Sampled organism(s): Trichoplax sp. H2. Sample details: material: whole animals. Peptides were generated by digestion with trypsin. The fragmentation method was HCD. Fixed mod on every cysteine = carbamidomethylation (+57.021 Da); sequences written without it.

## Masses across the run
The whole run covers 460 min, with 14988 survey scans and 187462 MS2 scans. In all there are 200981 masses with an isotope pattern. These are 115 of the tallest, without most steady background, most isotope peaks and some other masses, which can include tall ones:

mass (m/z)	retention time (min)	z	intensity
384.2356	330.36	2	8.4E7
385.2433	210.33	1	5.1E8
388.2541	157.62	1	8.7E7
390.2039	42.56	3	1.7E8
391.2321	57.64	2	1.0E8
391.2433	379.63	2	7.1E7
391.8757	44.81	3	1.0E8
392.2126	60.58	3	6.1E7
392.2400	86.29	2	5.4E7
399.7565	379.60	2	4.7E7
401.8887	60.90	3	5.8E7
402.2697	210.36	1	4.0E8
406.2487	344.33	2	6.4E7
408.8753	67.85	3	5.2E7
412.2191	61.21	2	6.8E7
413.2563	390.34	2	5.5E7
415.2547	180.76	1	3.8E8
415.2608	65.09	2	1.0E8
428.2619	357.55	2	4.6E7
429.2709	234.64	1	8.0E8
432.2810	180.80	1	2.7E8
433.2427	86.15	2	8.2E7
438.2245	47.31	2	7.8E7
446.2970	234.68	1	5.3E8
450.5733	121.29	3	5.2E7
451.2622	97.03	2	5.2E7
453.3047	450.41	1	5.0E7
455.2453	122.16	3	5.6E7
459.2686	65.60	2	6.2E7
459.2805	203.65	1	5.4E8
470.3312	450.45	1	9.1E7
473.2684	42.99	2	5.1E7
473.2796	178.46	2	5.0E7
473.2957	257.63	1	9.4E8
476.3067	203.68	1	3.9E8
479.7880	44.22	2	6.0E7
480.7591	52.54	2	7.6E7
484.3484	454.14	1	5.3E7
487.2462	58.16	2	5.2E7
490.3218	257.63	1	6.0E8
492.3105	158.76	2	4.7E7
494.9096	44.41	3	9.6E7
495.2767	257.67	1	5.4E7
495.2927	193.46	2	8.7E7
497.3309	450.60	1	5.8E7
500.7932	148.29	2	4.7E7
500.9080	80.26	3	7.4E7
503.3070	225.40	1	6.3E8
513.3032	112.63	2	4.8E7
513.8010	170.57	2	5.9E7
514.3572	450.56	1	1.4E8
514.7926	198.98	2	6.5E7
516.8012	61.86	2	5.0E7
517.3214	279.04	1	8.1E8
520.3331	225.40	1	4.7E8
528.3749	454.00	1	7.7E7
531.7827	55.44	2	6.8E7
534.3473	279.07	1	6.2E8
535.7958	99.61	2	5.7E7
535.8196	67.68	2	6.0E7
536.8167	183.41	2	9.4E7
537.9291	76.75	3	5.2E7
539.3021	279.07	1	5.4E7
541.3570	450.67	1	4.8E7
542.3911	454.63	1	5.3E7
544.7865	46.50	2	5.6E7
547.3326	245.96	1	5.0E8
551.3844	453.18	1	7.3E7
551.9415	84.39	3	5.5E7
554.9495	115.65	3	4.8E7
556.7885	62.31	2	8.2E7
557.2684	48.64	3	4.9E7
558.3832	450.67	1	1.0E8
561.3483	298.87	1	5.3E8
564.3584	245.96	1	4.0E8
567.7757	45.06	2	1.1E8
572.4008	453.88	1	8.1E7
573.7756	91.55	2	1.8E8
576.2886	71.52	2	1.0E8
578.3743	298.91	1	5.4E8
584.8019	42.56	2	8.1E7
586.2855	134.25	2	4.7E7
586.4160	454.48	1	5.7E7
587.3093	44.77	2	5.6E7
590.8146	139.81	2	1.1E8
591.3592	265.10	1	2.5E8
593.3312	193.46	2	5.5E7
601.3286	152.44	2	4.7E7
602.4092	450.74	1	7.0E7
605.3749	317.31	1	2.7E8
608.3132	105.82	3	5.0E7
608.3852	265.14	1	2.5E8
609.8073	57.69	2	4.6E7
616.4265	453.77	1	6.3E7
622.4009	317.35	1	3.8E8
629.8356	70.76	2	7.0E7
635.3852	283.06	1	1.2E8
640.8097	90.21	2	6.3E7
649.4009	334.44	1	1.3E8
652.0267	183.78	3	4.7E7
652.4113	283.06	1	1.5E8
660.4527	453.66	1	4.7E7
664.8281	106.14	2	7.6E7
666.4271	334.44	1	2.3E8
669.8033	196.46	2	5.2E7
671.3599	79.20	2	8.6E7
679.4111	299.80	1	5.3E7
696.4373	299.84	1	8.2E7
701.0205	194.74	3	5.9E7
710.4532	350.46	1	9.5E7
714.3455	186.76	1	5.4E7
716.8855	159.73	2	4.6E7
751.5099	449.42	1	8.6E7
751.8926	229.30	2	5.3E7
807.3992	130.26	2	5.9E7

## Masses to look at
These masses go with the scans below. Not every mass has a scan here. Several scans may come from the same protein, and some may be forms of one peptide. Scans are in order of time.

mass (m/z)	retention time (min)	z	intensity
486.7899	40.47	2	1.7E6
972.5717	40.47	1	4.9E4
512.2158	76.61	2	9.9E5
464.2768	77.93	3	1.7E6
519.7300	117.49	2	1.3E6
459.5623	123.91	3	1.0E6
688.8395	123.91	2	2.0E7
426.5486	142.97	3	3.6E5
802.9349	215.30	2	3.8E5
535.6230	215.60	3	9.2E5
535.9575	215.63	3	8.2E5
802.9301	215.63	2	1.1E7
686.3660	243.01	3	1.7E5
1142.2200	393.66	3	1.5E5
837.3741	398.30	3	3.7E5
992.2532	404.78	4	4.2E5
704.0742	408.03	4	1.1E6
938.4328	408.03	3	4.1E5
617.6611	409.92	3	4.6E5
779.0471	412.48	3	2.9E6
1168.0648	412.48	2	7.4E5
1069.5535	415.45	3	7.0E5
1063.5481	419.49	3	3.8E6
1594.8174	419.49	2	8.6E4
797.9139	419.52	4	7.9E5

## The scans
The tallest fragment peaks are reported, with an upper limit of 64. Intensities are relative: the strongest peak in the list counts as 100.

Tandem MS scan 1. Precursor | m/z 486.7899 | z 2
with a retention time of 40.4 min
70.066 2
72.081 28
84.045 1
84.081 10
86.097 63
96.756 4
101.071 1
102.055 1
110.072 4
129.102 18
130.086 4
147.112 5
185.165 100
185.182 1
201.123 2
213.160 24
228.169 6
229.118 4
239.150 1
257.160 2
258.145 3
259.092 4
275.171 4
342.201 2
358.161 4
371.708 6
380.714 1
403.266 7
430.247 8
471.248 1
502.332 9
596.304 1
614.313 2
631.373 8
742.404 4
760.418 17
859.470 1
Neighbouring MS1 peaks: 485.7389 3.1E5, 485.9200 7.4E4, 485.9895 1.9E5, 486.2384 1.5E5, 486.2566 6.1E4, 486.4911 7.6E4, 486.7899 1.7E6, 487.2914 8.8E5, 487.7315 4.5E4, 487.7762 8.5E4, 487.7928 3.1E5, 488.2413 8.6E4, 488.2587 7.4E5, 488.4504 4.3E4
Matched peaks:
147.112  y1+ +K
275.171  y2+ +Q
403.266  y3+ +K
502.332  y4+ +V
631.373  y5+ +E
760.418  y6+ +E
380.714  y6++
430.247  y7++ +V
213.160  b2+ +LV
342.201  b3+ +E
471.248  b4+ +E
129.102  y1-H2O+
130.086  y1-NH3+
257.160  y2-H2O+
258.145  y2-NH3+
742.404  y6-H2O+
371.708  y6-H2O++
185.165  a2+
201.123  int(VE-CO)
228.169  int(VK)
229.118  int(VE)
259.092  int(EE)
358.161  int(VEE)
72.081  imm. V
84.045  imm. E-H2O
84.081  imm. K-NH3
86.097  imm. L/I
101.071  imm. Q
102.055  imm. E
Call: LVEEVKQK
Reliability: 99%
From: 10-formyltetrahydrofolate dehydrogenase (TRIADDRAFT_37496, B3RUH8, Trichoplax adhaerens)

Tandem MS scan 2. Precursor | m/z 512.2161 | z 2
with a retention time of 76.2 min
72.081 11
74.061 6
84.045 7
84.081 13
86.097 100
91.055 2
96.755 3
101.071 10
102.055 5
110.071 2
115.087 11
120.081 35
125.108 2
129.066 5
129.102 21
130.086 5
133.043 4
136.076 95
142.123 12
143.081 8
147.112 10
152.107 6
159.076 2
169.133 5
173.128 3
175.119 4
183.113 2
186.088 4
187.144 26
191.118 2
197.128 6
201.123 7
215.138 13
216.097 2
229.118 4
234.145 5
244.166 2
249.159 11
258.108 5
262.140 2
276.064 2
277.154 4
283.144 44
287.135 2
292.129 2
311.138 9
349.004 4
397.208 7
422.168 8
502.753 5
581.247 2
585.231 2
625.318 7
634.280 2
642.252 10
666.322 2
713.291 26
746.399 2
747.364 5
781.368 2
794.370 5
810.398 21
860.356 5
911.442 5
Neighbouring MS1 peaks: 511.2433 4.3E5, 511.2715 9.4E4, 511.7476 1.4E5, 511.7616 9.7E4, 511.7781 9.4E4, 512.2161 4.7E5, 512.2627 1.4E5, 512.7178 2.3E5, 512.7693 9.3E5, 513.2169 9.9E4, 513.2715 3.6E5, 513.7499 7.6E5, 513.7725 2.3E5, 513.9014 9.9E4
Matched peaks:
147.112  y1+ +K
262.140  y2+ +D
422.168  y3+ +C
585.231  y4+ +Y
642.252  y5+ +G
713.291  y6+ +A
860.356  y7+ +F
311.138  b2+ +YF
129.102  y1-H2O+
130.086  y1-NH3+
283.144  a2+
292.129  int(AGY)
84.081  imm. K-NH3
120.081  imm. F
133.043  imm. C(cam)
136.076  imm. Y
Call: YFAGYCDK
Reliability: 99%
From: 10-formyltetrahydrofolate dehydrogenase (TRIADDRAFT_37496, B3RUH8, Trichoplax adhaerens)
Looks chimeric with: LTGQLDYSK/2 at m/z 512.77, with b2+ 215.138, y2+ 234.145, y3+ 397.208, y5+ 625.318, y7+ 810.398, y8+ 911.442

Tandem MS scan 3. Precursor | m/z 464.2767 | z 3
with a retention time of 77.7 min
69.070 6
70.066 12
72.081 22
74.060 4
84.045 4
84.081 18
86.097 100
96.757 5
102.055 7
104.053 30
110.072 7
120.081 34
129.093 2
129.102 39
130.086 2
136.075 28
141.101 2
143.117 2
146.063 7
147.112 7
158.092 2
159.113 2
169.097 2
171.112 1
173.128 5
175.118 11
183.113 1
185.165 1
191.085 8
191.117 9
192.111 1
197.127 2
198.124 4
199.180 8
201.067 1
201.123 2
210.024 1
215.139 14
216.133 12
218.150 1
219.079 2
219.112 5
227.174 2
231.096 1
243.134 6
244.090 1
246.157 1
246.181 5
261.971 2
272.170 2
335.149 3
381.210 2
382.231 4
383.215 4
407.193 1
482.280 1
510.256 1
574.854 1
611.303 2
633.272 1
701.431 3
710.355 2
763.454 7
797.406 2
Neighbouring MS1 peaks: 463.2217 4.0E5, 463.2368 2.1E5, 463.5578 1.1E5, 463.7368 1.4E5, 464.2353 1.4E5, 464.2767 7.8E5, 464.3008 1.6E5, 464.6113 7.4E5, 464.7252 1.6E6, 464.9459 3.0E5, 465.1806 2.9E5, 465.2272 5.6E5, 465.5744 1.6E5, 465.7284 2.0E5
Matched peaks:
175.118  y1+ +R
246.157  y2+ +A
383.215  y3+ +H
192.111  y3++
482.280  y4+ +V
763.454  y7+ +PAI
382.231  y7++
574.854  y11++
243.134  b2+ +IE
158.092  y1-NH3+
215.139  a2+
70.066  imm. P
72.081  imm. V
84.045  imm. E-H2O
84.081  imm. K-NH3
86.097  imm. L/I
102.055  imm. E
110.072  imm. H
Call: IEGLSKPAIVHAR
Reliability: 99%
From: 10-formyltetrahydrofolate dehydrogenase (TRIADDRAFT_37496, B3RUH8, Trichoplax adhaerens)

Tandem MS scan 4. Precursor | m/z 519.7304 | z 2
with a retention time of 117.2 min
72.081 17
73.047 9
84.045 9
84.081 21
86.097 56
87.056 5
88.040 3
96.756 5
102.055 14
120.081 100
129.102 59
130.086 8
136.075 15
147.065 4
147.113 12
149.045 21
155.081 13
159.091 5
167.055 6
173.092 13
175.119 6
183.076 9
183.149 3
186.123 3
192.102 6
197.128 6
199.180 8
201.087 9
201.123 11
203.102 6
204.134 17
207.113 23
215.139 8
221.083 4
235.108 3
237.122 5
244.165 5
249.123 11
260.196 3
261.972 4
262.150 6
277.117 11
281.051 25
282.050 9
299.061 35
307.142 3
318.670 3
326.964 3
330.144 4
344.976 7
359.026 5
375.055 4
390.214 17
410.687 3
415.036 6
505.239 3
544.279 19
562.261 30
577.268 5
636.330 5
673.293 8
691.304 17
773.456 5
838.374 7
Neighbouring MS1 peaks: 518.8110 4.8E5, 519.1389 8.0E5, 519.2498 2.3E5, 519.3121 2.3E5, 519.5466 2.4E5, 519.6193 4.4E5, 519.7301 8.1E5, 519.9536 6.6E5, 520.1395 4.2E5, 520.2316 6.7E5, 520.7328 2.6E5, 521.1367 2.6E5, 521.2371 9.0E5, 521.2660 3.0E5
Matched peaks:
147.113  y1+ +K
204.134  y2+ +G
390.214  y3+ +W
505.239  y4+ +D
562.261  y5+ +G
691.304  y6+ +E
838.374  y7+ +F
201.087  b2+ +EA
129.102  y1-H2O+
130.086  y1-NH3+
186.123  y2-H2O+
673.293  y6-H2O+
410.687  y7-H2O++
183.076  b2-H2O+
330.144  b3-H2O+
102.055  a1+
173.092  a2+
84.045  imm. E-H2O
84.081  imm. K-NH3
88.040  imm. D
120.081  imm. F
159.091  imm. W
Call: EAFEGDWGK
Reliability: 99%
From: 10-formyltetrahydrofolate dehydrogenase (TRIADDRAFT_37496, B3RUH8, Trichoplax adhaerens)

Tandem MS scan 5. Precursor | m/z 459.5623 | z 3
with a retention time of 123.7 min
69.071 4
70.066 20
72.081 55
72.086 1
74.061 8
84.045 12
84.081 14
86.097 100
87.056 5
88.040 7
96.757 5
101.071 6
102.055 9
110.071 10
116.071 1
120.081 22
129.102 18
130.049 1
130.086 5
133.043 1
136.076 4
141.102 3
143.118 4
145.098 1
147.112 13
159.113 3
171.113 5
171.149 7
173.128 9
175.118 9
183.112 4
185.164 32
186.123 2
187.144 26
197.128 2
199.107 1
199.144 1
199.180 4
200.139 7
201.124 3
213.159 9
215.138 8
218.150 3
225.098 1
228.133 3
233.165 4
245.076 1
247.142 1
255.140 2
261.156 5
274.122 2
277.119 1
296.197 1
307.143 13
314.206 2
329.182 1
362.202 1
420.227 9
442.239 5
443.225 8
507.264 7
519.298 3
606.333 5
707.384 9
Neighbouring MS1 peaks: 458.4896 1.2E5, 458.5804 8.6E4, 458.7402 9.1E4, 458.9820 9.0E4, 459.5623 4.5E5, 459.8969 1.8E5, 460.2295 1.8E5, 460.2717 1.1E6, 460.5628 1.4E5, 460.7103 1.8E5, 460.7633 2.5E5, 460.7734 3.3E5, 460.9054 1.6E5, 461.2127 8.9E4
Matched peaks:
147.112  y1+ +K
74.061  y1++
307.143  y2+ +C
420.227  y3+ +I
519.298  y4+ +V
606.333  y5+ +S
215.138  b2+ +TI
329.182  b3+ +N
129.102  y1-H2O+
130.086  y1-NH3+
197.128  b2-H2O+
187.144  a2+
171.113  int(PT-CO)
185.164  int(VI-CO)
199.107  int(PT)
200.139  int(IN-CO)
213.159  int(VI)
228.133  int(IN)
245.076  int(DE)
274.122  int(IC)
70.066  imm. P
72.081  imm. V
84.045  imm. E-H2O
84.081  imm. K-NH3
86.097  imm. L/I
87.056  imm. N
88.040  imm. D
102.055  imm. E
133.043  imm. C(cam)
Call: TINPTDESVICK
Reliability: 99%
From: 10-formyltetrahydrofolate dehydrogenase (TRIADDRAFT_37496, B3RUH8, Trichoplax adhaerens)

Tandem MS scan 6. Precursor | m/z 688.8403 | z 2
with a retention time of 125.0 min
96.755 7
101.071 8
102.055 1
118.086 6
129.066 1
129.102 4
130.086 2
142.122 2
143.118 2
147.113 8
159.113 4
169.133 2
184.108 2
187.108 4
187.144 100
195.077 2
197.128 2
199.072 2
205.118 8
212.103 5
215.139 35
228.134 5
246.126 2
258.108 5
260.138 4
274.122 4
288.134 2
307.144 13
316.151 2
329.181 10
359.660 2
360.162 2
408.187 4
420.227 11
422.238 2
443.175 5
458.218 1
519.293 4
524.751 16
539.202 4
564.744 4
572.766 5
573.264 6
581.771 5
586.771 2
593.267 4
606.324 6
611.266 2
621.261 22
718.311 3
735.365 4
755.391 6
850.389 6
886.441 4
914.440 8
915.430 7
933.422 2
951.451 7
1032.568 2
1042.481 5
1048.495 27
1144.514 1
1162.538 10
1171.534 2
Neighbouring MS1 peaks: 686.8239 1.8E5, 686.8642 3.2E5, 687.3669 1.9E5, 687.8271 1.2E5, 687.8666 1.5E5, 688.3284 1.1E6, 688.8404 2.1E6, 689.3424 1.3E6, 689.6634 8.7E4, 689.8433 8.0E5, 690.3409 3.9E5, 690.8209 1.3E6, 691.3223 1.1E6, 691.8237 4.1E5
Same neutral mass as scan 5, at another charge. The peaks in common include that scan's b2+, b3+, y1+, y2+, y3+, y4+ and y5+.
Matched peaks:
147.113  y1+ +K
307.144  y2+ +C
420.227  y3+ +I
519.293  y4+ +V
606.324  y5+ +S
735.365  y6+ +E
850.389  y7+ +D
951.451  y8+ +T
1048.495  y9+ +P
524.751  y9++
1162.538  y10+ +N
581.771  y10++
215.139  b2+ +TI
329.181  b3+ +N
129.102  y1-H2O+
130.086  y1-NH3+
933.422  y8-H2O+
1144.514  y10-H2O+
572.766  y10-H2O++
573.264  y10-NH3++
197.128  b2-H2O+
187.144  a2+
159.113  int(SV-CO)
184.108  int(NP-CO)
187.108  int(SV)
212.103  int(NP)
228.134  int(IN)
246.126  int(IC-CO)
274.122  int(IC)
316.151  int(ESV)
443.175  int(PTDE)
102.055  imm. E
Call: TINPTDESVICK
Reliability: 99%
From: 10-formyltetrahydrofolate dehydrogenase (TRIADDRAFT_37496, B3RUH8, Trichoplax adhaerens)

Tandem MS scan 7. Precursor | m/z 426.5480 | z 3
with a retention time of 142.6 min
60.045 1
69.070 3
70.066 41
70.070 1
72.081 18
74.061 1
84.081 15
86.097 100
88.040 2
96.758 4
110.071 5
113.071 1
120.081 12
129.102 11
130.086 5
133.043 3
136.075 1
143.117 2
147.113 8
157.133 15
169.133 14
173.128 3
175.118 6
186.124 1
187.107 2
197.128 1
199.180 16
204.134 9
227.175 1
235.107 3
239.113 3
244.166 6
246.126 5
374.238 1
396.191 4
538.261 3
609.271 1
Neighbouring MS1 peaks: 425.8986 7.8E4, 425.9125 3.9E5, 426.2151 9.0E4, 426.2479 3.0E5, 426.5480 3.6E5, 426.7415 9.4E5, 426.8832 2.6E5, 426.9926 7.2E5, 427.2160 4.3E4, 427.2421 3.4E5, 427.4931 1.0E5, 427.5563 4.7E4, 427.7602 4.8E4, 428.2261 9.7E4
Matched peaks: no assignments
Call: unidentified

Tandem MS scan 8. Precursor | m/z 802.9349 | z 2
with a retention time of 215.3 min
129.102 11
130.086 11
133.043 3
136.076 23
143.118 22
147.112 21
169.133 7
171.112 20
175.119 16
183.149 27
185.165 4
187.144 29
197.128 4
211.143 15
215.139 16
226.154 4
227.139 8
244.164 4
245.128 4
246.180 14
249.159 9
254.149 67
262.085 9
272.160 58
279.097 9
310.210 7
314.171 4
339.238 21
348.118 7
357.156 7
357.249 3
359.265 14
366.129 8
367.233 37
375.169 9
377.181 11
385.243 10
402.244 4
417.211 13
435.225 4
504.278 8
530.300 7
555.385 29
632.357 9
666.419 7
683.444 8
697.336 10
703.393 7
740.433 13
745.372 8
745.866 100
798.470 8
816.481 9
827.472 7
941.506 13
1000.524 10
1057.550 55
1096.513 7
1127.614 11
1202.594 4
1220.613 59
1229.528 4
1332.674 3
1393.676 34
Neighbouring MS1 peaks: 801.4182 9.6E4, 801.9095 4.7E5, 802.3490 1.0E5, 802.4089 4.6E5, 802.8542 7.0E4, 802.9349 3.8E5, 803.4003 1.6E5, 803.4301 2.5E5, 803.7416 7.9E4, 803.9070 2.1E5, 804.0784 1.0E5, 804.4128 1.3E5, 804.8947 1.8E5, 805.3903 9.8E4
Matched peaks:
147.112  y1+ +K
246.180  y2+ +V
359.265  y3+ +L
555.385  y5+ +PV
683.444  y6+ +Q
798.470  y7+ +D
1000.524  y9+ +SD
1057.550  y10+ +G
1220.613  y11+ +Y
171.112  b2+ +GL
272.160  b3+ +T
385.243  b4+ +I
129.102  y1-H2O+
130.086  y1-NH3+
666.419  y6-NH3+
1202.594  y11-H2O+
254.149  b3-H2O+
367.233  b4-H2O+
530.300  b5-H2O+
143.118  a2+
244.164  a3+
357.249  a4+
169.133  int(PV-CO)
187.144  int(LT-CO)
197.128  int(PV)
215.139  int(LT)
310.210  int(PVL)
435.225  int(TIYG)
136.076  imm. Y
Call: GLTIYGSDDQPVLVK
Reliability: 90%
From: 10-formyltetrahydrofolate dehydrogenase (TRIADDRAFT_37496, B3RUH8, Trichoplax adhaerens)

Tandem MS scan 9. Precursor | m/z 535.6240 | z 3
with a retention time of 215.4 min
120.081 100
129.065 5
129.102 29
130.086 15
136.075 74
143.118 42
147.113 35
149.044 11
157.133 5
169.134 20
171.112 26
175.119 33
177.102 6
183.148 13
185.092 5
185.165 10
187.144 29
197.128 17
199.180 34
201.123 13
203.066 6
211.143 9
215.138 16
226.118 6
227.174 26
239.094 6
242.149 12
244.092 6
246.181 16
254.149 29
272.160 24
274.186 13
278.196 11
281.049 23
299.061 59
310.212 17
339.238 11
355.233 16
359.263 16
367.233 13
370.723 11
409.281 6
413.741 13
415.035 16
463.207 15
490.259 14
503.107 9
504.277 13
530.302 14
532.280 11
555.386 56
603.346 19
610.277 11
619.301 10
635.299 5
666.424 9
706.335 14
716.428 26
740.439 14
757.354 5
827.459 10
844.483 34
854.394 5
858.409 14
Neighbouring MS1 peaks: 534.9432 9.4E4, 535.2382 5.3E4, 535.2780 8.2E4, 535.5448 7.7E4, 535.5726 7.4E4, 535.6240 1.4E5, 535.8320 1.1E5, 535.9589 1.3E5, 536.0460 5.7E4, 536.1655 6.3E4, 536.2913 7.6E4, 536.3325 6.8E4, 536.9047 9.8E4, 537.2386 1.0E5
Same neutral mass as scan 8, in a different charge state and at about the same time. Recurring here: scan 8's b2+, b3+, y1+, y2+, y3+ and y5+.
Matched peaks:
147.113  y1+ +K
246.181  y2+ +V
359.263  y3+ +L
555.386  y5+ +PV
278.196  y5++
171.112  b2+ +GL
272.160  b3+ +T
129.102  y1-H2O+
130.086  y1-NH3+
254.149  b3-H2O+
367.233  b4-H2O+
143.118  a2+
310.212  int(PVL)
409.281  int(PVLV)
136.075  imm. Y
Call: GLTIYGSDDQPVLVK
Reliability: 90%
From: 10-formyltetrahydrofolate dehydrogenase (TRIADDRAFT_37496, B3RUH8, Trichoplax adhaerens)

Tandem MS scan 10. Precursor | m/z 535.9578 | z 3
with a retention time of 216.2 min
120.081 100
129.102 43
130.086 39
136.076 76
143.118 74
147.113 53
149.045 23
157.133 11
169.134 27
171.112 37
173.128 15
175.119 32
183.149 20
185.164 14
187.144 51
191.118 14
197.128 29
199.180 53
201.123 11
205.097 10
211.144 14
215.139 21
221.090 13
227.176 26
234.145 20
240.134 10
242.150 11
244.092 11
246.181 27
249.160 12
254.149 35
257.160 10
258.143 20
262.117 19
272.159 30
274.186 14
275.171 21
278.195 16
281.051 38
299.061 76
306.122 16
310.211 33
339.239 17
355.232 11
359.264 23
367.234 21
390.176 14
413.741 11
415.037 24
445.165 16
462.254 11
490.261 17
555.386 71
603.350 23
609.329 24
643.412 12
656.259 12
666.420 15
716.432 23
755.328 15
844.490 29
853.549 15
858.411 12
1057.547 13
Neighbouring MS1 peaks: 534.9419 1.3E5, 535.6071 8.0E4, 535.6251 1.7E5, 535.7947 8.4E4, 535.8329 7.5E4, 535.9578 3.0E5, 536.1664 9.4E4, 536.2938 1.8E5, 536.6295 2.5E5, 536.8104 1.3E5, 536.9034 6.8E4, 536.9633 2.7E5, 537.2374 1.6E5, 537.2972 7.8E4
Matched peaks:
147.113  y1+ +K
246.181  y2+ +V
359.264  y3+ +L
555.386  y5+ +PV
278.195  y5++
1057.547  y10+
171.112  b2+ +GL
272.159  b3+ +T
129.102  y1-H2O+
130.086  y1-NH3+
666.420  y6-NH3+
254.149  b3-H2O+
367.234  b4-H2O+
143.118  a2+
310.211  int(PVL)
136.076  imm. Y
Call: GLTIYGSDDQPVLVK isolated at M+1
Reliability: 99%
From: 10-formyltetrahydrofolate dehydrogenase (TRIADDRAFT_37496, B3RUH8, Trichoplax adhaerens)

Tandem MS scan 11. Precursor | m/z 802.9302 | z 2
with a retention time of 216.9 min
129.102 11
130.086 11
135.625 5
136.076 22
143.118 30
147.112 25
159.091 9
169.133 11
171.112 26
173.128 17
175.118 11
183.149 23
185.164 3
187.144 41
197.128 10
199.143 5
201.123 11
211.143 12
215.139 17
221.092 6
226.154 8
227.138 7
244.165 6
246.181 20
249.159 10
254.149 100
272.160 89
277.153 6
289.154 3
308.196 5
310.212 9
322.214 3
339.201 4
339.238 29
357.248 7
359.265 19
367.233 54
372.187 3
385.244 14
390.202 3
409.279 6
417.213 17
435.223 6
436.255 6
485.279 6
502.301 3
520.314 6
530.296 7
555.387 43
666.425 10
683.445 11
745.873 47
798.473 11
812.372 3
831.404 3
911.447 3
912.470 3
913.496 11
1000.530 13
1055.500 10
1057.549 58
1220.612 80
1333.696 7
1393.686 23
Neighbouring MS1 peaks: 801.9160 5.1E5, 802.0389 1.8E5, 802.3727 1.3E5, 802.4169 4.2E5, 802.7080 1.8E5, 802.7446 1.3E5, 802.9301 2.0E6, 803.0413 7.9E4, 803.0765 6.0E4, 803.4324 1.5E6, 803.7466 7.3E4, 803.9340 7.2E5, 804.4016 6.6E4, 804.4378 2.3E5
Same neutral mass as scan 9, in a different charge state. Shared peaks include that scan's b2+, b3+, y1+, y2+, y3+ and y5+.
Matched peaks:
147.112  y1+ +K
246.181  y2+ +V
359.265  y3+ +L
555.387  y5+ +PV
683.445  y6+ +Q
798.473  y7+ +D
913.496  y8+ +D
1000.530  y9+ +S
1057.549  y10+ +G
1220.612  y11+ +Y
1333.696  y12+ +I
171.112  b2+ +GL
272.160  b3+ +T
385.244  b4+ +I
129.102  y1-H2O+
130.086  y1-NH3+
254.149  b3-H2O+
367.233  b4-H2O+
530.296  b5-H2O+
143.118  a2+
244.165  a3+
357.248  a4+
169.133  int(PV-CO)
187.144  int(LT-CO)
197.128  int(PV)
215.139  int(LT)
221.092  int(YG)
249.159  int(IY-CO)
277.153  int(IY)
310.212  int(PVL)
409.279  int(PVLV)
435.223  int(TIYG)
136.076  imm. Y
Call: GLTIYGSDDQPVLVK
Reliability: 99%
From: 10-formyltetrahydrofolate dehydrogenase (TRIADDRAFT_37496, B3RUH8, Trichoplax adhaerens)

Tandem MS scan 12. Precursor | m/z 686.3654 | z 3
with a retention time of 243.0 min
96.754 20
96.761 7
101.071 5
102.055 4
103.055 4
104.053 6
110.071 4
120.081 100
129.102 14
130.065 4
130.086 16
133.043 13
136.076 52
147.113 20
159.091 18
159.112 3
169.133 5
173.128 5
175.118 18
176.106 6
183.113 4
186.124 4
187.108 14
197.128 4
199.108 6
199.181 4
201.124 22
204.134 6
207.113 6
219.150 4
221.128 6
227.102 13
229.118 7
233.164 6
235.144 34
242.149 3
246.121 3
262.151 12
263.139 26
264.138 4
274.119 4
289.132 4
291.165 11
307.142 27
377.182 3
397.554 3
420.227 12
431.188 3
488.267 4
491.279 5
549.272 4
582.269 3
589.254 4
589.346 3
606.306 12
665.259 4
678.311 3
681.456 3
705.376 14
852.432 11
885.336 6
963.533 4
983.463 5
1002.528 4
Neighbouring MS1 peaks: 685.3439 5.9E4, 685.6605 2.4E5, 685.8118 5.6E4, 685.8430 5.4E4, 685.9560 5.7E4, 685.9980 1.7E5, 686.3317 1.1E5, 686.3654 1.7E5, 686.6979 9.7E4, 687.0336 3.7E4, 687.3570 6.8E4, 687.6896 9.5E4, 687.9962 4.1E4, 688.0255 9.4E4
Matched peaks:
147.113  y1+ +K
204.134  y2+ +G
291.165  y3+ +S
491.279  y5+ +SI
606.306  y6+ +D
705.376  y7+ +V
852.432  y8+ +F
589.346  b5+
963.533  b8+ +FIN
129.102  y1-H2O+
130.086  y1-NH3+
186.124  y2-H2O+
187.108  y2-NH3+
101.071  imm. Q
110.071  imm. H
120.081  imm. F
Call: IPHQLFINNQFVDSISGK
Reliability: 99%
From: 10-formyltetrahydrofolate dehydrogenase (TRIADDRAFT_37496, B3RUH8, Trichoplax adhaerens)

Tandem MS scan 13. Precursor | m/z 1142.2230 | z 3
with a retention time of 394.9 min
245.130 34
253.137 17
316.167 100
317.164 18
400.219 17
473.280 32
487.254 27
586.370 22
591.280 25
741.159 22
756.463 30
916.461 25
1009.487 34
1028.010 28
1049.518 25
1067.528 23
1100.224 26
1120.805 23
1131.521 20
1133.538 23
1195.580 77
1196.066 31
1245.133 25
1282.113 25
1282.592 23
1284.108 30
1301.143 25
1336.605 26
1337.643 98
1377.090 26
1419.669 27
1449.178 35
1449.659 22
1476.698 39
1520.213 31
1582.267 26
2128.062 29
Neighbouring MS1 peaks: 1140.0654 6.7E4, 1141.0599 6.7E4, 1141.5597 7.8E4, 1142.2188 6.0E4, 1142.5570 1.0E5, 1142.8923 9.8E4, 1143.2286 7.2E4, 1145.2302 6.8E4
Matched peaks:
473.280  y4+
586.370  y5+ +I
756.463  y7+ +GI
1195.580  y21++
1245.133  y22++ +V
1337.643  y24++ +GQ
245.130  b2+ +MI
316.167  b3+ +A
1476.698  b27++
1582.267  y29-NH3++
Call: MIAASNYGQVEESDESLELTDEEKGIIANIR
Reliability: 90%
From: 10-formyltetrahydrofolate dehydrogenase (TRIADDRAFT_37496, B3RUH8, Trichoplax adhaerens)

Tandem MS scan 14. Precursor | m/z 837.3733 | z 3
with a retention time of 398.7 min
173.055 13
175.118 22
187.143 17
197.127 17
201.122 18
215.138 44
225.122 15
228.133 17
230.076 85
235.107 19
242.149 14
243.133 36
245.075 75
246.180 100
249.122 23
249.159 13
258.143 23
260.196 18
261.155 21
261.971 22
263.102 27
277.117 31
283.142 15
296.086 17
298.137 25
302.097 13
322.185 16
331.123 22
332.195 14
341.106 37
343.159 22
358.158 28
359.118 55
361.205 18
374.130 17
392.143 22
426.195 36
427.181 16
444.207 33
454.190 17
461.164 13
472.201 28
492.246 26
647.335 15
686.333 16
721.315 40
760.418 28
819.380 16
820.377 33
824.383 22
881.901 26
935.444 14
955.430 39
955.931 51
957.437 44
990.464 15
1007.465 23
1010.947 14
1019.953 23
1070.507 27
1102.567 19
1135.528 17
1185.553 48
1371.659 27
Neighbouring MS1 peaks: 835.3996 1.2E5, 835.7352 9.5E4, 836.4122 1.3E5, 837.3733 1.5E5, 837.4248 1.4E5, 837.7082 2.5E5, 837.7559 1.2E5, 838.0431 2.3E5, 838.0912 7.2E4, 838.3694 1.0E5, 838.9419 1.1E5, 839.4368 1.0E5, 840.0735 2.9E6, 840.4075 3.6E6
Matched peaks:
246.180  y2+ +VK
361.205  y3+ +D
492.246  y4+ +M
721.315  y6+ +ND
820.377  y7+ +V
957.437  y8+ +H
1185.553  y10+ +DL
1371.659  y12+ +SV
686.333  y12++
824.383  y14++ +FE
881.901  y15++ +D
955.430  y16++ +F
1019.953  y17++ +E
230.076  b3+ +GGD
359.118  b4+ +E
472.201  b5+ +L
1010.947  y17-H2O++
341.106  b4-H2O+
454.190  b5-H2O+
331.123  a4+
444.207  a5+
173.055  int(GD)
215.138  int(EL-CO)
225.122  int(EL-H2O)
235.107  int(FD-CO)
243.133  int(EL)
245.075  int(DE)
249.122  int(EF-CO)
263.102  int(FD)
277.117  int(EF)
302.097  int(GDE)
358.158  int(DEL)
374.130  int(EFD-H2O)
392.143  int(EFD)
955.931  y16++ M+1
Call: GGDELEFDFESVDLHVNDMDVK
Reliability: 99%
From: 10-formyltetrahydrofolate dehydrogenase (TRIADDRAFT_37496, B3RUH8, Trichoplax adhaerens)

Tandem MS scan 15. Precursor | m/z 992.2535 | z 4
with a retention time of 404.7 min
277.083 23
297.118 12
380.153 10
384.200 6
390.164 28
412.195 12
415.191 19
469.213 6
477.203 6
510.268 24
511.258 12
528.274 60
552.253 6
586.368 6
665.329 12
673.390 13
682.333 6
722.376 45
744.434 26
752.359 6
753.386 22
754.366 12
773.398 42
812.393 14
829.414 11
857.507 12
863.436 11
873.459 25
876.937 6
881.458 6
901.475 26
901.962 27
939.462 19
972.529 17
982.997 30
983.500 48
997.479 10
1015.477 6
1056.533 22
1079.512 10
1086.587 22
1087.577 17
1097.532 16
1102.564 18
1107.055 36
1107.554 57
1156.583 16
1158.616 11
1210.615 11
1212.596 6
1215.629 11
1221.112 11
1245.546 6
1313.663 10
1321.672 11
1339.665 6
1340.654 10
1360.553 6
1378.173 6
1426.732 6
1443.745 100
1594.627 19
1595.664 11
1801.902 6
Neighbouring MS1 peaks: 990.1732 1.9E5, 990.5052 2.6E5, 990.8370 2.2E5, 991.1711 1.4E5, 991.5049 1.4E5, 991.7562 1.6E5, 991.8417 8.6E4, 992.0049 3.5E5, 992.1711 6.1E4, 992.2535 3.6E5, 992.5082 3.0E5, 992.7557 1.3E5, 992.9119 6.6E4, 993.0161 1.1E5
Matched peaks:
773.398  y7+
1102.564  y10+ +SNK
1443.745  y13+ +PMI
722.376  y13++
901.475  y17++
982.997  y18++ +Y
1056.533  y19++ +F
1107.055  y20++ +T
1156.583  y21++ +V
415.191  b4+
528.274  b5+ +L
753.386  b8+ +PGA
939.462  b9+ +W
1097.532  b11+ +GT
1210.615  b12+ +I
1339.665  b13+ +E
510.268  b5-H2O+
1079.512  b11-H2O+
412.195  int(PGAW)
469.213  int(PGAWG)
983.500  y18++ M+1
1107.554  y20++ M+1
Call: GNDKLPGAWGTIEGQQVTFYGSTIPMISNKPEGTEIK isolated at M+2
Reliability: 60%
Other contenders: GNDKLPGAWGTIEGQQ(deam)VTFYGSTIPMISNKPEGTEIK isolated at M+1 [25%]; GNDKLPGAWGTIEGQ(deam)QVTFYGSTIPMISNKPEGTEIK isolated at M+1 [5%]
From: 10-formyltetrahydrofolate dehydrogenase (TRIADDRAFT_37496, B3RUH8, Trichoplax adhaerens)

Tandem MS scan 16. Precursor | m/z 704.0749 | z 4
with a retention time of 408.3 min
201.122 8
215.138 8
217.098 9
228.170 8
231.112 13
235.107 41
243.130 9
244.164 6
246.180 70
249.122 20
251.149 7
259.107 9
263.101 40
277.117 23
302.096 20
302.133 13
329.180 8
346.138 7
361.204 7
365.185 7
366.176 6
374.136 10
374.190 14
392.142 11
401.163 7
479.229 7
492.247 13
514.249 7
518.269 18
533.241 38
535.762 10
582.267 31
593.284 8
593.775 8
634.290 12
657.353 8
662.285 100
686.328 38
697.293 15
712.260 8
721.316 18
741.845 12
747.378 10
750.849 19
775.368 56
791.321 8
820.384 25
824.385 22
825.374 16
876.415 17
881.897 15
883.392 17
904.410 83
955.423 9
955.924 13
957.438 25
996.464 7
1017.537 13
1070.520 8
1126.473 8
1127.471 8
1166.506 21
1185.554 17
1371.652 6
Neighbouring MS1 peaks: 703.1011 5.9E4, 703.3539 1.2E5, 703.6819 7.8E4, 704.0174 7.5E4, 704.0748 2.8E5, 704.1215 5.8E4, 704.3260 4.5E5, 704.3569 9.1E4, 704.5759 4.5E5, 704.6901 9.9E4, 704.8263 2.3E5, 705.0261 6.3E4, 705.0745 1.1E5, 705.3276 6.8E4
Relative to scan 14, the neutral mass is about 303.17 Da heavier. Recurring here: scan 14's y7+, y8+, y10+, y12+, y12++, y14++, y15++ and y16++. Moved by the same mass: that scan's b3+ to 533.241 (b5+ here), b4+ to 662.285 (b6+ here), b5+ to 775.368 (b7+ here).
Matched peaks:
246.180  y2+ +VK
361.204  y3+ +D
492.247  y4+ +M
721.316  y6+ +ND
820.384  y7+ +V
957.438  y8+ +H
479.229  y8++
1070.520  y9+ +L
535.762  y9++
1185.554  y10+ +D
593.284  y10++
1371.652  y12+ +SV
686.328  y12++
750.849  y13++ +E
824.385  y14++ +F
881.897  y15++ +D
955.423  y16++ +F
533.241  b5+
662.285  b6+ +E
775.368  b7+ +L
904.410  b8+ +E
1166.506  b10+ +FD
228.170  y2-H2O+
741.845  y13-H2O++
634.290  a6+
747.378  a7+
876.415  a8+
215.138  int(EL-CO)
235.107  int(FD-CO)
243.130  int(EL)
249.122  int(EF-CO)
251.149  int(LH)
259.107  int(EF-H2O)
263.101  int(FD)
277.117  int(EF)
302.096  int(GDE)
302.133  int(SVD)
366.176  int(DLH)
392.142  int(EFD)
955.924  y16++ M+1
Call: FRGGDELEFDFESVDLHVNDMDVK
Reliability: 99%
From: 10-formyltetrahydrofolate dehydrogenase (TRIADDRAFT_37496, B3RUH8, Trichoplax adhaerens)

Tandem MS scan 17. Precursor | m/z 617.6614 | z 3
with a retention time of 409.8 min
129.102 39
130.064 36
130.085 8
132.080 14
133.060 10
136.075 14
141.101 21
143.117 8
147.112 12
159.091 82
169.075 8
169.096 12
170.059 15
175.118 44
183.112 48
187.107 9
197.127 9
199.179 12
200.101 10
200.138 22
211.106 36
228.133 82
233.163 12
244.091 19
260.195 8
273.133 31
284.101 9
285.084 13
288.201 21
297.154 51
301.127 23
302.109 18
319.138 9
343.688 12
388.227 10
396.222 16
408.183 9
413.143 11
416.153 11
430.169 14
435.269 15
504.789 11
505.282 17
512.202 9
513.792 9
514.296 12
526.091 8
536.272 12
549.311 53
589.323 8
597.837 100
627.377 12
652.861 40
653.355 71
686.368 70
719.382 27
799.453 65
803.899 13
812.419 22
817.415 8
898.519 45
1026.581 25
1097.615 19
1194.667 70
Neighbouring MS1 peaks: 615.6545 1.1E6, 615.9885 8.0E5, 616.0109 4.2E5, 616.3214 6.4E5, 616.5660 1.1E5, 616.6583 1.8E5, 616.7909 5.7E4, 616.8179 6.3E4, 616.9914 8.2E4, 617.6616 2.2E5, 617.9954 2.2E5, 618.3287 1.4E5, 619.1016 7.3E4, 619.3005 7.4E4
Matched peaks:
175.118  y1+ +R
288.201  y2+ +I
435.269  y3+ +F
549.311  y4+ +N
686.368  y5+ +H
343.688  y5++
799.453  y6+ +L
898.519  y7+ +V
1026.581  y8+ +Q
513.792  y8++
1097.615  y9+ +A
1194.667  y10+ +P
597.837  y10++
719.382  y12++ +DQ
812.419  y13++ +W
228.133  b2+ +IN
505.282  y8-NH3++
589.323  y10-NH3++
653.355  y11-NH3++
803.899  y13-NH3++
211.106  b2-NH3+
200.138  a2+
141.101  int(PA-CO)
169.096  int(PA)
200.101  int(AQ)
244.091  int(DQ)
273.133  int(NW-CO)
297.154  int(QPA)
301.127  int(NW)
302.109  int(WD)
396.222  int(PAQV)
416.153  int(NWD)
430.169  int(WDQ)
159.091  imm. W
Call: INWDQPAQVLHNFIR
Reliability: 99%
From: 10-formyltetrahydrofolate dehydrogenase (TRIADDRAFT_37496, B3RUH8, Trichoplax adhaerens)

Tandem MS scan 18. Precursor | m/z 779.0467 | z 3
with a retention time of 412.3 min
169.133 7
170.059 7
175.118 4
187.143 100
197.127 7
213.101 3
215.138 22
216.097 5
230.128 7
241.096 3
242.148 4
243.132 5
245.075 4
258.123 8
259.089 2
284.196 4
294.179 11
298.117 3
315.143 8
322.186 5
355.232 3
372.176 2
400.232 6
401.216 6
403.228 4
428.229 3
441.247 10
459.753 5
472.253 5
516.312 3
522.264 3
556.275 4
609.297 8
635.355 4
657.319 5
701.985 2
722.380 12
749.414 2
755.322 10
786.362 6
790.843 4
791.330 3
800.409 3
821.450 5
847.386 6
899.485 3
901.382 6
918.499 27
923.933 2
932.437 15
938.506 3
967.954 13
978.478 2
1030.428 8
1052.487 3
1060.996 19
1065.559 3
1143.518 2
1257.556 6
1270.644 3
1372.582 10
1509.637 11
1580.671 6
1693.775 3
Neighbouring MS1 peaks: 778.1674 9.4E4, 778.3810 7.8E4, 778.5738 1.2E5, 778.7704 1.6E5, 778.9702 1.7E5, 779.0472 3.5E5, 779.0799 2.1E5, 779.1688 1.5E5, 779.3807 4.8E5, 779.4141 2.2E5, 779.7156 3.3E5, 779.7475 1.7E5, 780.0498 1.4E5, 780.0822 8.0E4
Matched peaks:
294.179  y2+ +FK
441.247  y3+ +F
556.275  y4+ +D
657.319  y5+ +T
786.362  y6+ +E
901.382  y7+ +D
1030.428  y8+ +E
1143.518  y9+ +I
1257.556  y10+ +N
1372.582  y11+ +D
1509.637  y12+ +H
755.322  y12++
1580.671  y13+ +A
790.843  y13++
1693.775  y14+ +L
847.386  y14++
932.437  y16++ +GI
967.954  y17++ +A
1060.996  y18++ +W
215.138  b2+ +TI
401.216  b3+ +W
472.253  b4+ +A
923.933  y16-NH3++
1052.487  y18-NH3++
197.127  b2-H2O+
187.143  a2+
230.128  int(WA-CO)
242.148  int(AGI)
243.132  int(IE)
245.075  int(ED)
258.123  int(WA)
284.196  int(GIL)
315.143  int(WAG)
322.186  int(LAH)
355.232  int(AGIL)
428.229  int(IWAG)
Call: TIWAGILAHDNIEDETDFFK
Reliability: 99%
From: 10-formyltetrahydrofolate dehydrogenase (TRIADDRAFT_37496, B3RUH8, Trichoplax adhaerens)

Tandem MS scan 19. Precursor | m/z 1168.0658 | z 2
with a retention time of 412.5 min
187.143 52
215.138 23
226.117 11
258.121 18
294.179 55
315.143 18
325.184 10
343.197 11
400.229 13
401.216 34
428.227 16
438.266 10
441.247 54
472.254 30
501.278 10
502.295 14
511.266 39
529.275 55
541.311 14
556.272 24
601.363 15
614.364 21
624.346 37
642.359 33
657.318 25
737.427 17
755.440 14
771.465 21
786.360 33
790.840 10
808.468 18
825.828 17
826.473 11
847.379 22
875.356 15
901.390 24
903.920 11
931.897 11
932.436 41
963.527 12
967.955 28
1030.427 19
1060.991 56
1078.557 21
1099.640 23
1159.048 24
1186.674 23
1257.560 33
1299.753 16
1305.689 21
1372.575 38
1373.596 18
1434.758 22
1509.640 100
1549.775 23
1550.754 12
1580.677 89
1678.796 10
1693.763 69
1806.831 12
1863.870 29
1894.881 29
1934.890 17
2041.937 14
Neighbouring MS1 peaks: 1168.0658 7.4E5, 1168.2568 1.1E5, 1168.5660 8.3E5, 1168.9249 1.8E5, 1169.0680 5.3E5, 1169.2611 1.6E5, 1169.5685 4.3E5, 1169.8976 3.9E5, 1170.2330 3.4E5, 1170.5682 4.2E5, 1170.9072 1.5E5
Same neutral mass as scan 18, at another charge and at about the same time. Shared peaks include scan 18's y12+, y13+, y13++, y14+, y14++, y16++, y17++ and y18++.
Matched peaks:
294.179  y2+ +FK
441.247  y3+ +F
556.272  y4+ +D
657.318  y5+ +T
786.360  y6+ +E
901.390  y7+ +D
1030.427  y8+ +E
1257.560  y10+ +NI
1372.575  y11+ +D
1509.640  y12+ +H
1580.677  y13+ +A
790.840  y13++
1693.763  y14+ +L
847.379  y14++
1806.831  y15+ +I
903.920  y15++
1863.870  y16+ +G
932.436  y16++
1934.890  y17+ +A
967.955  y17++
1060.991  y18++ +W
215.138  b2+ +TI
401.216  b3+ +W
472.254  b4+ +A
529.275  b5+ +G
642.359  b6+ +I
755.440  b7+ +L
826.473  b8+ +A
963.527  b9+ +H
1078.557  b10+ +D
1305.689  b12+ +NI
1549.775  b14+ +ED
1678.796  b15+ +E
1894.881  b17+ +TD
2041.937  b18+ +F
511.266  b5-H2O+
624.346  b6-H2O+
737.427  b7-H2O+
808.468  b8-H2O+
187.143  a2+
501.278  a5+
614.364  a6+
1159.048  prec-H2O++
258.121  int(WA)
315.143  int(WAG)
428.227  int(IWAG)
Call: TIWAGILAHDNIEDETDFFK
Reliability: 99%
From: 10-formyltetrahydrofolate dehydrogenase (TRIADDRAFT_37496, B3RUH8, Trichoplax adhaerens)

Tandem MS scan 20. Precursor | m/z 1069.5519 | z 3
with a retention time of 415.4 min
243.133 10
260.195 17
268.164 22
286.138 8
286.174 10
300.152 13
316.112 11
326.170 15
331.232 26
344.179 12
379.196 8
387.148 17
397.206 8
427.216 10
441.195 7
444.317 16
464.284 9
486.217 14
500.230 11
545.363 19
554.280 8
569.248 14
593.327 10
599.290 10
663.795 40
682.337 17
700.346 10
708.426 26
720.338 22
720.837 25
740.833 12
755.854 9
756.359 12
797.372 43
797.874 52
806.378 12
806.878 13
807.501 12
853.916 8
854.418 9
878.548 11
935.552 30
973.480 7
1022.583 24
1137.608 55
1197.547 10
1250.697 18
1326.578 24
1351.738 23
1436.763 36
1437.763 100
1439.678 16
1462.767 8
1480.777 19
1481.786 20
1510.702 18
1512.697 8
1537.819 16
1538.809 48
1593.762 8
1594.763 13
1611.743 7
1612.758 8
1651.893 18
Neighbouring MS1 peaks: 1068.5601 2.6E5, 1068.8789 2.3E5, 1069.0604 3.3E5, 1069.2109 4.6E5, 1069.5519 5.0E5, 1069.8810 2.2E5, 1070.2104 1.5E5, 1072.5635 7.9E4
Matched peaks:
260.195  y2+ +LK
331.232  y3+ +A
444.317  y4+ +L
545.363  y5+ +T
708.426  y6+ +Y
807.501  y7+ +V
935.552  y9+ +GA
1022.583  y10+ +S
1137.608  y11+ +D
1250.697  y12+ +L
1351.738  y13+ +T
1480.777  y14+ +E
300.152  b3+ +LAD
1197.547  b10+
1326.578  b11+ +E
663.795  b11++
1439.678  b12+ +L
720.338  b12++
1510.702  b13+ +A
755.854  b13++
1611.743  b14+ +T
806.378  b14++
1462.767  y14-H2O+
797.372  b14-H2O++
853.916  b15-H2O++
243.133  int(LE)
268.164  int(LAT-H2O)
286.174  int(LAT)
326.170  int(TIE-H2O)
344.179  int(TIE)
720.837  b12++ M+1
756.359  b13++ M+1
797.874  b14-H2O++ M+1
806.878  b14++ M+1
854.418  b15-H2O++ M+1
1481.786  y14+ M+1
1612.758  b14+ M+1
Call: LADLM(ox)EEHLEELATIETLDSGAVYTLALK isolated at M+2
Reliability: 99%
From: 10-formyltetrahydrofolate dehydrogenase (TRIADDRAFT_37496, B3RUH8, Trichoplax adhaerens)

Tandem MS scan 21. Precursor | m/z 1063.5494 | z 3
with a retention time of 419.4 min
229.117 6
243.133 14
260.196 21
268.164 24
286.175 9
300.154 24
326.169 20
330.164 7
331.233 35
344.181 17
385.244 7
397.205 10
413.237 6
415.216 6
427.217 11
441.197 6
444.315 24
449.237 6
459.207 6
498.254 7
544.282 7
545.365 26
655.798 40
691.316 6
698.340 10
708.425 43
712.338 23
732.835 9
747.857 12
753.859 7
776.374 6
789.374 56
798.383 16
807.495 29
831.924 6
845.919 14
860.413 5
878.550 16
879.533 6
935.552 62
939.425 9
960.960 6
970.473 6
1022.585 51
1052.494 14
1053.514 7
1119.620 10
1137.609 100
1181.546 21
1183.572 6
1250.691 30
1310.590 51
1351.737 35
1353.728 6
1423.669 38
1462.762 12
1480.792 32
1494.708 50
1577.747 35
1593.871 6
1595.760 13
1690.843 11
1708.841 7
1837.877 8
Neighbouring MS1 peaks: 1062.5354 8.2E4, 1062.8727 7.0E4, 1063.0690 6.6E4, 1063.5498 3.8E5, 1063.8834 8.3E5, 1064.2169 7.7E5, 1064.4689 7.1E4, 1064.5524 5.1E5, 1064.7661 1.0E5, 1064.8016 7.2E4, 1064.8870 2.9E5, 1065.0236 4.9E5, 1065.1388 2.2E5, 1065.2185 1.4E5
Matched peaks:
260.196  y2+ +LK
331.233  y3+ +A
444.315  y4+ +L
545.365  y5+ +T
708.425  y6+ +Y
807.495  y7+ +V
935.552  y9+ +GA
1022.585  y10+ +S
1137.609  y11+ +D
1250.691  y12+ +L
1351.737  y13+ +T
1480.792  y14+ +E
1593.871  y15+ +I
300.154  b3+ +LAD
413.237  b4+ +L
544.282  b5+ +M
939.425  b8+ +EEH
1052.494  b9+ +L
1181.546  b10+ +E
1310.590  b11+ +E
655.798  b11++
1423.669  b12+ +L
712.338  b12++
1494.708  b13+ +A
747.857  b13++
1595.760  b14+ +T
798.383  b14++
1708.841  b15+ +I
1837.877  b16+ +E
1462.762  y14-H2O+
1577.747  b14-H2O+
789.374  b14-H2O++
1690.843  b15-H2O+
845.919  b15-H2O++
960.960  b17-H2O++
385.244  a4+
229.117  int(DL)
243.133  int(LE)
268.164  int(LAT-H2O)
286.175  int(LAT)
326.169  int(TIE-H2O)
330.164  int(TLD)
344.181  int(TIE)
415.216  int(ELAT)
449.237  int(YTLA)
459.207  int(ETLD)
Call: LADLMEEHLEELATIETLDSGAVYTLALK
Reliability: 99%
From: 10-formyltetrahydrofolate dehydrogenase (TRIADDRAFT_37496, B3RUH8, Trichoplax adhaerens)

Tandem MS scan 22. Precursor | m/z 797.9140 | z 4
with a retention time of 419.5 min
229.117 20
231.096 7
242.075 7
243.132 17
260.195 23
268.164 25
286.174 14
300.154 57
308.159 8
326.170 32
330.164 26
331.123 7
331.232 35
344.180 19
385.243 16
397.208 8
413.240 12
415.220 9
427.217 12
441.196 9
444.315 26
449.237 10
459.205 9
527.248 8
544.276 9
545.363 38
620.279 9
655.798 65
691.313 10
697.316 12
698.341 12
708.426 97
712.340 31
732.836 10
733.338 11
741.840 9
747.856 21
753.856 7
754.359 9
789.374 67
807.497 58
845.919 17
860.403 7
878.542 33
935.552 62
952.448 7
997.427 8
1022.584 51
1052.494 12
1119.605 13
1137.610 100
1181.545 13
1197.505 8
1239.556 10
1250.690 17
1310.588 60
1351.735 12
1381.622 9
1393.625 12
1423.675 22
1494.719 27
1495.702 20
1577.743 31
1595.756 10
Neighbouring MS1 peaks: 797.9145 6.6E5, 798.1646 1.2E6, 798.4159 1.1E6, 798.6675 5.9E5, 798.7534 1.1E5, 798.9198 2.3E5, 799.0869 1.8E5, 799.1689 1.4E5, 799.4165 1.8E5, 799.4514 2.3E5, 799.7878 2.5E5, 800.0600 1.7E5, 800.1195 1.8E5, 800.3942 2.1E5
The same neutral mass as scan 21, at another charge and at about the same time. The peaks in common include scan 21's y5+, y6+, y7+, y9+, y10+, y11+, y12+ and y13+.
Matched peaks:
260.195  y2+ +LK
331.232  y3+ +A
444.315  y4+ +L
545.363  y5+ +T
708.426  y6+ +Y
807.497  y7+ +V
935.552  y9+ +GA
1022.584  y10+ +S
1137.610  y11+ +D
1250.690  y12+ +L
1351.735  y13+ +T
300.154  b3+ +LAD
413.240  b4+ +L
544.276  b5+ +M
1052.494  b9+
1181.545  b10+ +E
1310.588  b11+ +E
655.798  b11++
1423.675  b12+ +L
712.340  b12++
1494.719  b13+ +A
747.856  b13++
1595.756  b14+ +T
1119.605  y11-H2O+
1577.743  b14-H2O+
789.374  b14-H2O++
845.919  b15-H2O++
385.243  a4+
229.117  int(DL)
231.096  int(ET)
243.132  int(LE)
268.164  int(LAT-H2O)
286.174  int(LAT)
326.170  int(TIE-H2O)
330.164  int(TLD)
331.123  int(DSGA)
344.180  int(TIE)
415.220  int(ELAT)
449.237  int(YTLA)
459.205  int(ETLD)
Call: LADLMEEHLEELATIETLDSGAVYTLALK
Reliability: 99%
From: 10-formyltetrahydrofolate dehydrogenase (TRIADDRAFT_37496, B3RUH8, Trichoplax adhaerens)

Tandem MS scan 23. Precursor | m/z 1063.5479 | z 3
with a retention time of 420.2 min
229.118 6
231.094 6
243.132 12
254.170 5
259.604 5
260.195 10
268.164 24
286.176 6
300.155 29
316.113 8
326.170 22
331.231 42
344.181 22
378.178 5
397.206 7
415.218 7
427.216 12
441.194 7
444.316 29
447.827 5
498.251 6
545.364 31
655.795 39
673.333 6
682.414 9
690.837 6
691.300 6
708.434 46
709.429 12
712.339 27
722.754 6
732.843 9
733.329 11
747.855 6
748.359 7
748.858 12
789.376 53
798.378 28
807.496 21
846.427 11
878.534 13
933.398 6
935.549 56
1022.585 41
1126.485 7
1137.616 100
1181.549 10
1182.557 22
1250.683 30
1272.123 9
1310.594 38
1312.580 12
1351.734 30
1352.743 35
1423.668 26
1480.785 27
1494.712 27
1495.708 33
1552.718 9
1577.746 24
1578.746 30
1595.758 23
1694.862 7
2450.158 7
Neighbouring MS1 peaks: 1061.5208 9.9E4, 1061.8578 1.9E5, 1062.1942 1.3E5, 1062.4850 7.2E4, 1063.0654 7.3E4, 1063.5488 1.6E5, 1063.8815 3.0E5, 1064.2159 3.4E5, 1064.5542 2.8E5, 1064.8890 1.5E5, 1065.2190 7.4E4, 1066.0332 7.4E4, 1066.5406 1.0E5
Same precursor as scan 21. Shared peaks include that scan's y6+, y7+, y9+, y10+, y11+, y12+, y13+ and y14+.
Matched peaks:
260.195  y2+ +LK
331.231  y3+ +A
444.316  y4+ +L
545.364  y5+ +T
708.434  y6+ +Y
807.496  y7+ +V
878.534  y8+ +A
935.549  y9+ +G
1022.585  y10+ +S
1137.616  y11+ +D
1250.683  y12+ +L
1351.734  y13+ +T
1480.785  y14+ +E
300.155  b3+ +LAD
673.333  b6+ +LME
1181.549  b10+
1310.594  b11+ +E
655.795  b11++
1423.668  b12+ +L
712.339  b12++
1494.712  b13+ +A
747.855  b13++
1595.758  b14+ +T
798.378  b14++
1577.746  b14-H2O+
789.376  b14-H2O++
1182.557  b22-H2O++
229.118  int(DL)
243.132  int(LE)
268.164  int(LAT-H2O)
286.176  int(LAT)
326.170  int(TIE-H2O)
344.181  int(TIE)
415.218  int(ELAT)
748.359  b13++ M+1
748.858  b13++ M+2
1352.743  y13+ M+1
1495.708  b13+ M+1
1578.746  b14-H2O+ M+1
Call: LADLMEEHLEELATIETLDSGAVYTLALK
Reliability: 99%
From: 10-formyltetrahydrofolate dehydrogenase (TRIADDRAFT_37496, B3RUH8, Trichoplax adhaerens)

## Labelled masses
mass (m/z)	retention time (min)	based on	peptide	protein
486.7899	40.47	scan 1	LVEEVKQK	10-formyltetrahydrofolate dehydrogenase (B3RUH8)
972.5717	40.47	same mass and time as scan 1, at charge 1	LVEEVKQK	10-formyltetrahydrofolate dehydrogenase (B3RUH8)
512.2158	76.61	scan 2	YFAGYCDK	10-formyltetrahydrofolate dehydrogenase (B3RUH8)
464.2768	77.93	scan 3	IEGLSKPAIVHAR	10-formyltetrahydrofolate dehydrogenase (B3RUH8)
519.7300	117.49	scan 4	EAFEGDWGK	10-formyltetrahydrofolate dehydrogenase (B3RUH8)
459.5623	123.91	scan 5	TINPTDESVICK	10-formyltetrahydrofolate dehydrogenase (B3RUH8)
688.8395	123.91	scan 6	TINPTDESVICK	10-formyltetrahydrofolate dehydrogenase (B3RUH8)
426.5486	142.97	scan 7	unlabelled	-
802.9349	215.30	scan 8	GLTIYGSDDQPVLVK	10-formyltetrahydrofolate dehydrogenase (B3RUH8)
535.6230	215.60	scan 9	GLTIYGSDDQPVLVK	10-formyltetrahydrofolate dehydrogenase (B3RUH8)
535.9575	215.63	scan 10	GLTIYGSDDQPVLVK isolated at M+1	10-formyltetrahydrofolate dehydrogenase (B3RUH8)
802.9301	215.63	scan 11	GLTIYGSDDQPVLVK	10-formyltetrahydrofolate dehydrogenase (B3RUH8)
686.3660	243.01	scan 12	IPHQLFINNQFVDSISGK	10-formyltetrahydrofolate dehydrogenase (B3RUH8)
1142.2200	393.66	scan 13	MIAASNYGQVEESDESLELTDEEKGIIANIR	10-formyltetrahydrofolate dehydrogenase (B3RUH8)
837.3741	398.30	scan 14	GGDELEFDFESVDLHVNDMDVK	10-formyltetrahydrofolate dehydrogenase (B3RUH8)
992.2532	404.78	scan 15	GNDKLPGAWGTIEGQQVTFYGSTIPMISNKPEGTEIK isolated at M+2 (uncertain)	10-formyltetrahydrofolate dehydrogenase (B3RUH8)
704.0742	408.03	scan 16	FRGGDELEFDFESVDLHVNDMDVK	10-formyltetrahydrofolate dehydrogenase (B3RUH8)
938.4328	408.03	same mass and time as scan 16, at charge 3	FRGGDELEFDFESVDLHVNDMDVK	10-formyltetrahydrofolate dehydrogenase (B3RUH8)
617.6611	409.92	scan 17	INWDQPAQVLHNFIR	10-formyltetrahydrofolate dehydrogenase (B3RUH8)
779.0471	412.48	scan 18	TIWAGILAHDNIEDETDFFK	10-formyltetrahydrofolate dehydrogenase (B3RUH8)
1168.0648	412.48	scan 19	TIWAGILAHDNIEDETDFFK	10-formyltetrahydrofolate dehydrogenase (B3RUH8)
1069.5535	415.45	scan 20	LADLM(ox)EEHLEELATIETLDSGAVYTLALK isolated at M+2	10-formyltetrahydrofolate dehydrogenase (B3RUH8)
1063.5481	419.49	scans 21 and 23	LADLMEEHLEELATIETLDSGAVYTLALK	10-formyltetrahydrofolate dehydrogenase (B3RUH8)
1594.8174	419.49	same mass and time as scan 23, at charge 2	LADLMEEHLEELATIETLDSGAVYTLALK	10-formyltetrahydrofolate dehydrogenase (B3RUH8)
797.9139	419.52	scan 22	LADLMEEHLEELATIETLDSGAVYTLALK	10-formyltetrahydrofolate dehydrogenase (B3RUH8)

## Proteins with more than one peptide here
- Scans 1, 2, 3, 4, 5, 6, 8, 9, 10, 11, 12, 13, 14, 15, 16, 17, 18, 19, 20, 21, 22 and 23: 14 peptides of 10-formyltetrahydrofolate dehydrogenase (TRIADDRAFT_37496, B3RUH8, Trichoplax adhaerens). These scans cover residues 232-311, 320-370, 381-388, 415-456, 460-471, 489-497, 510-538 and 550-557 of its 921 residues.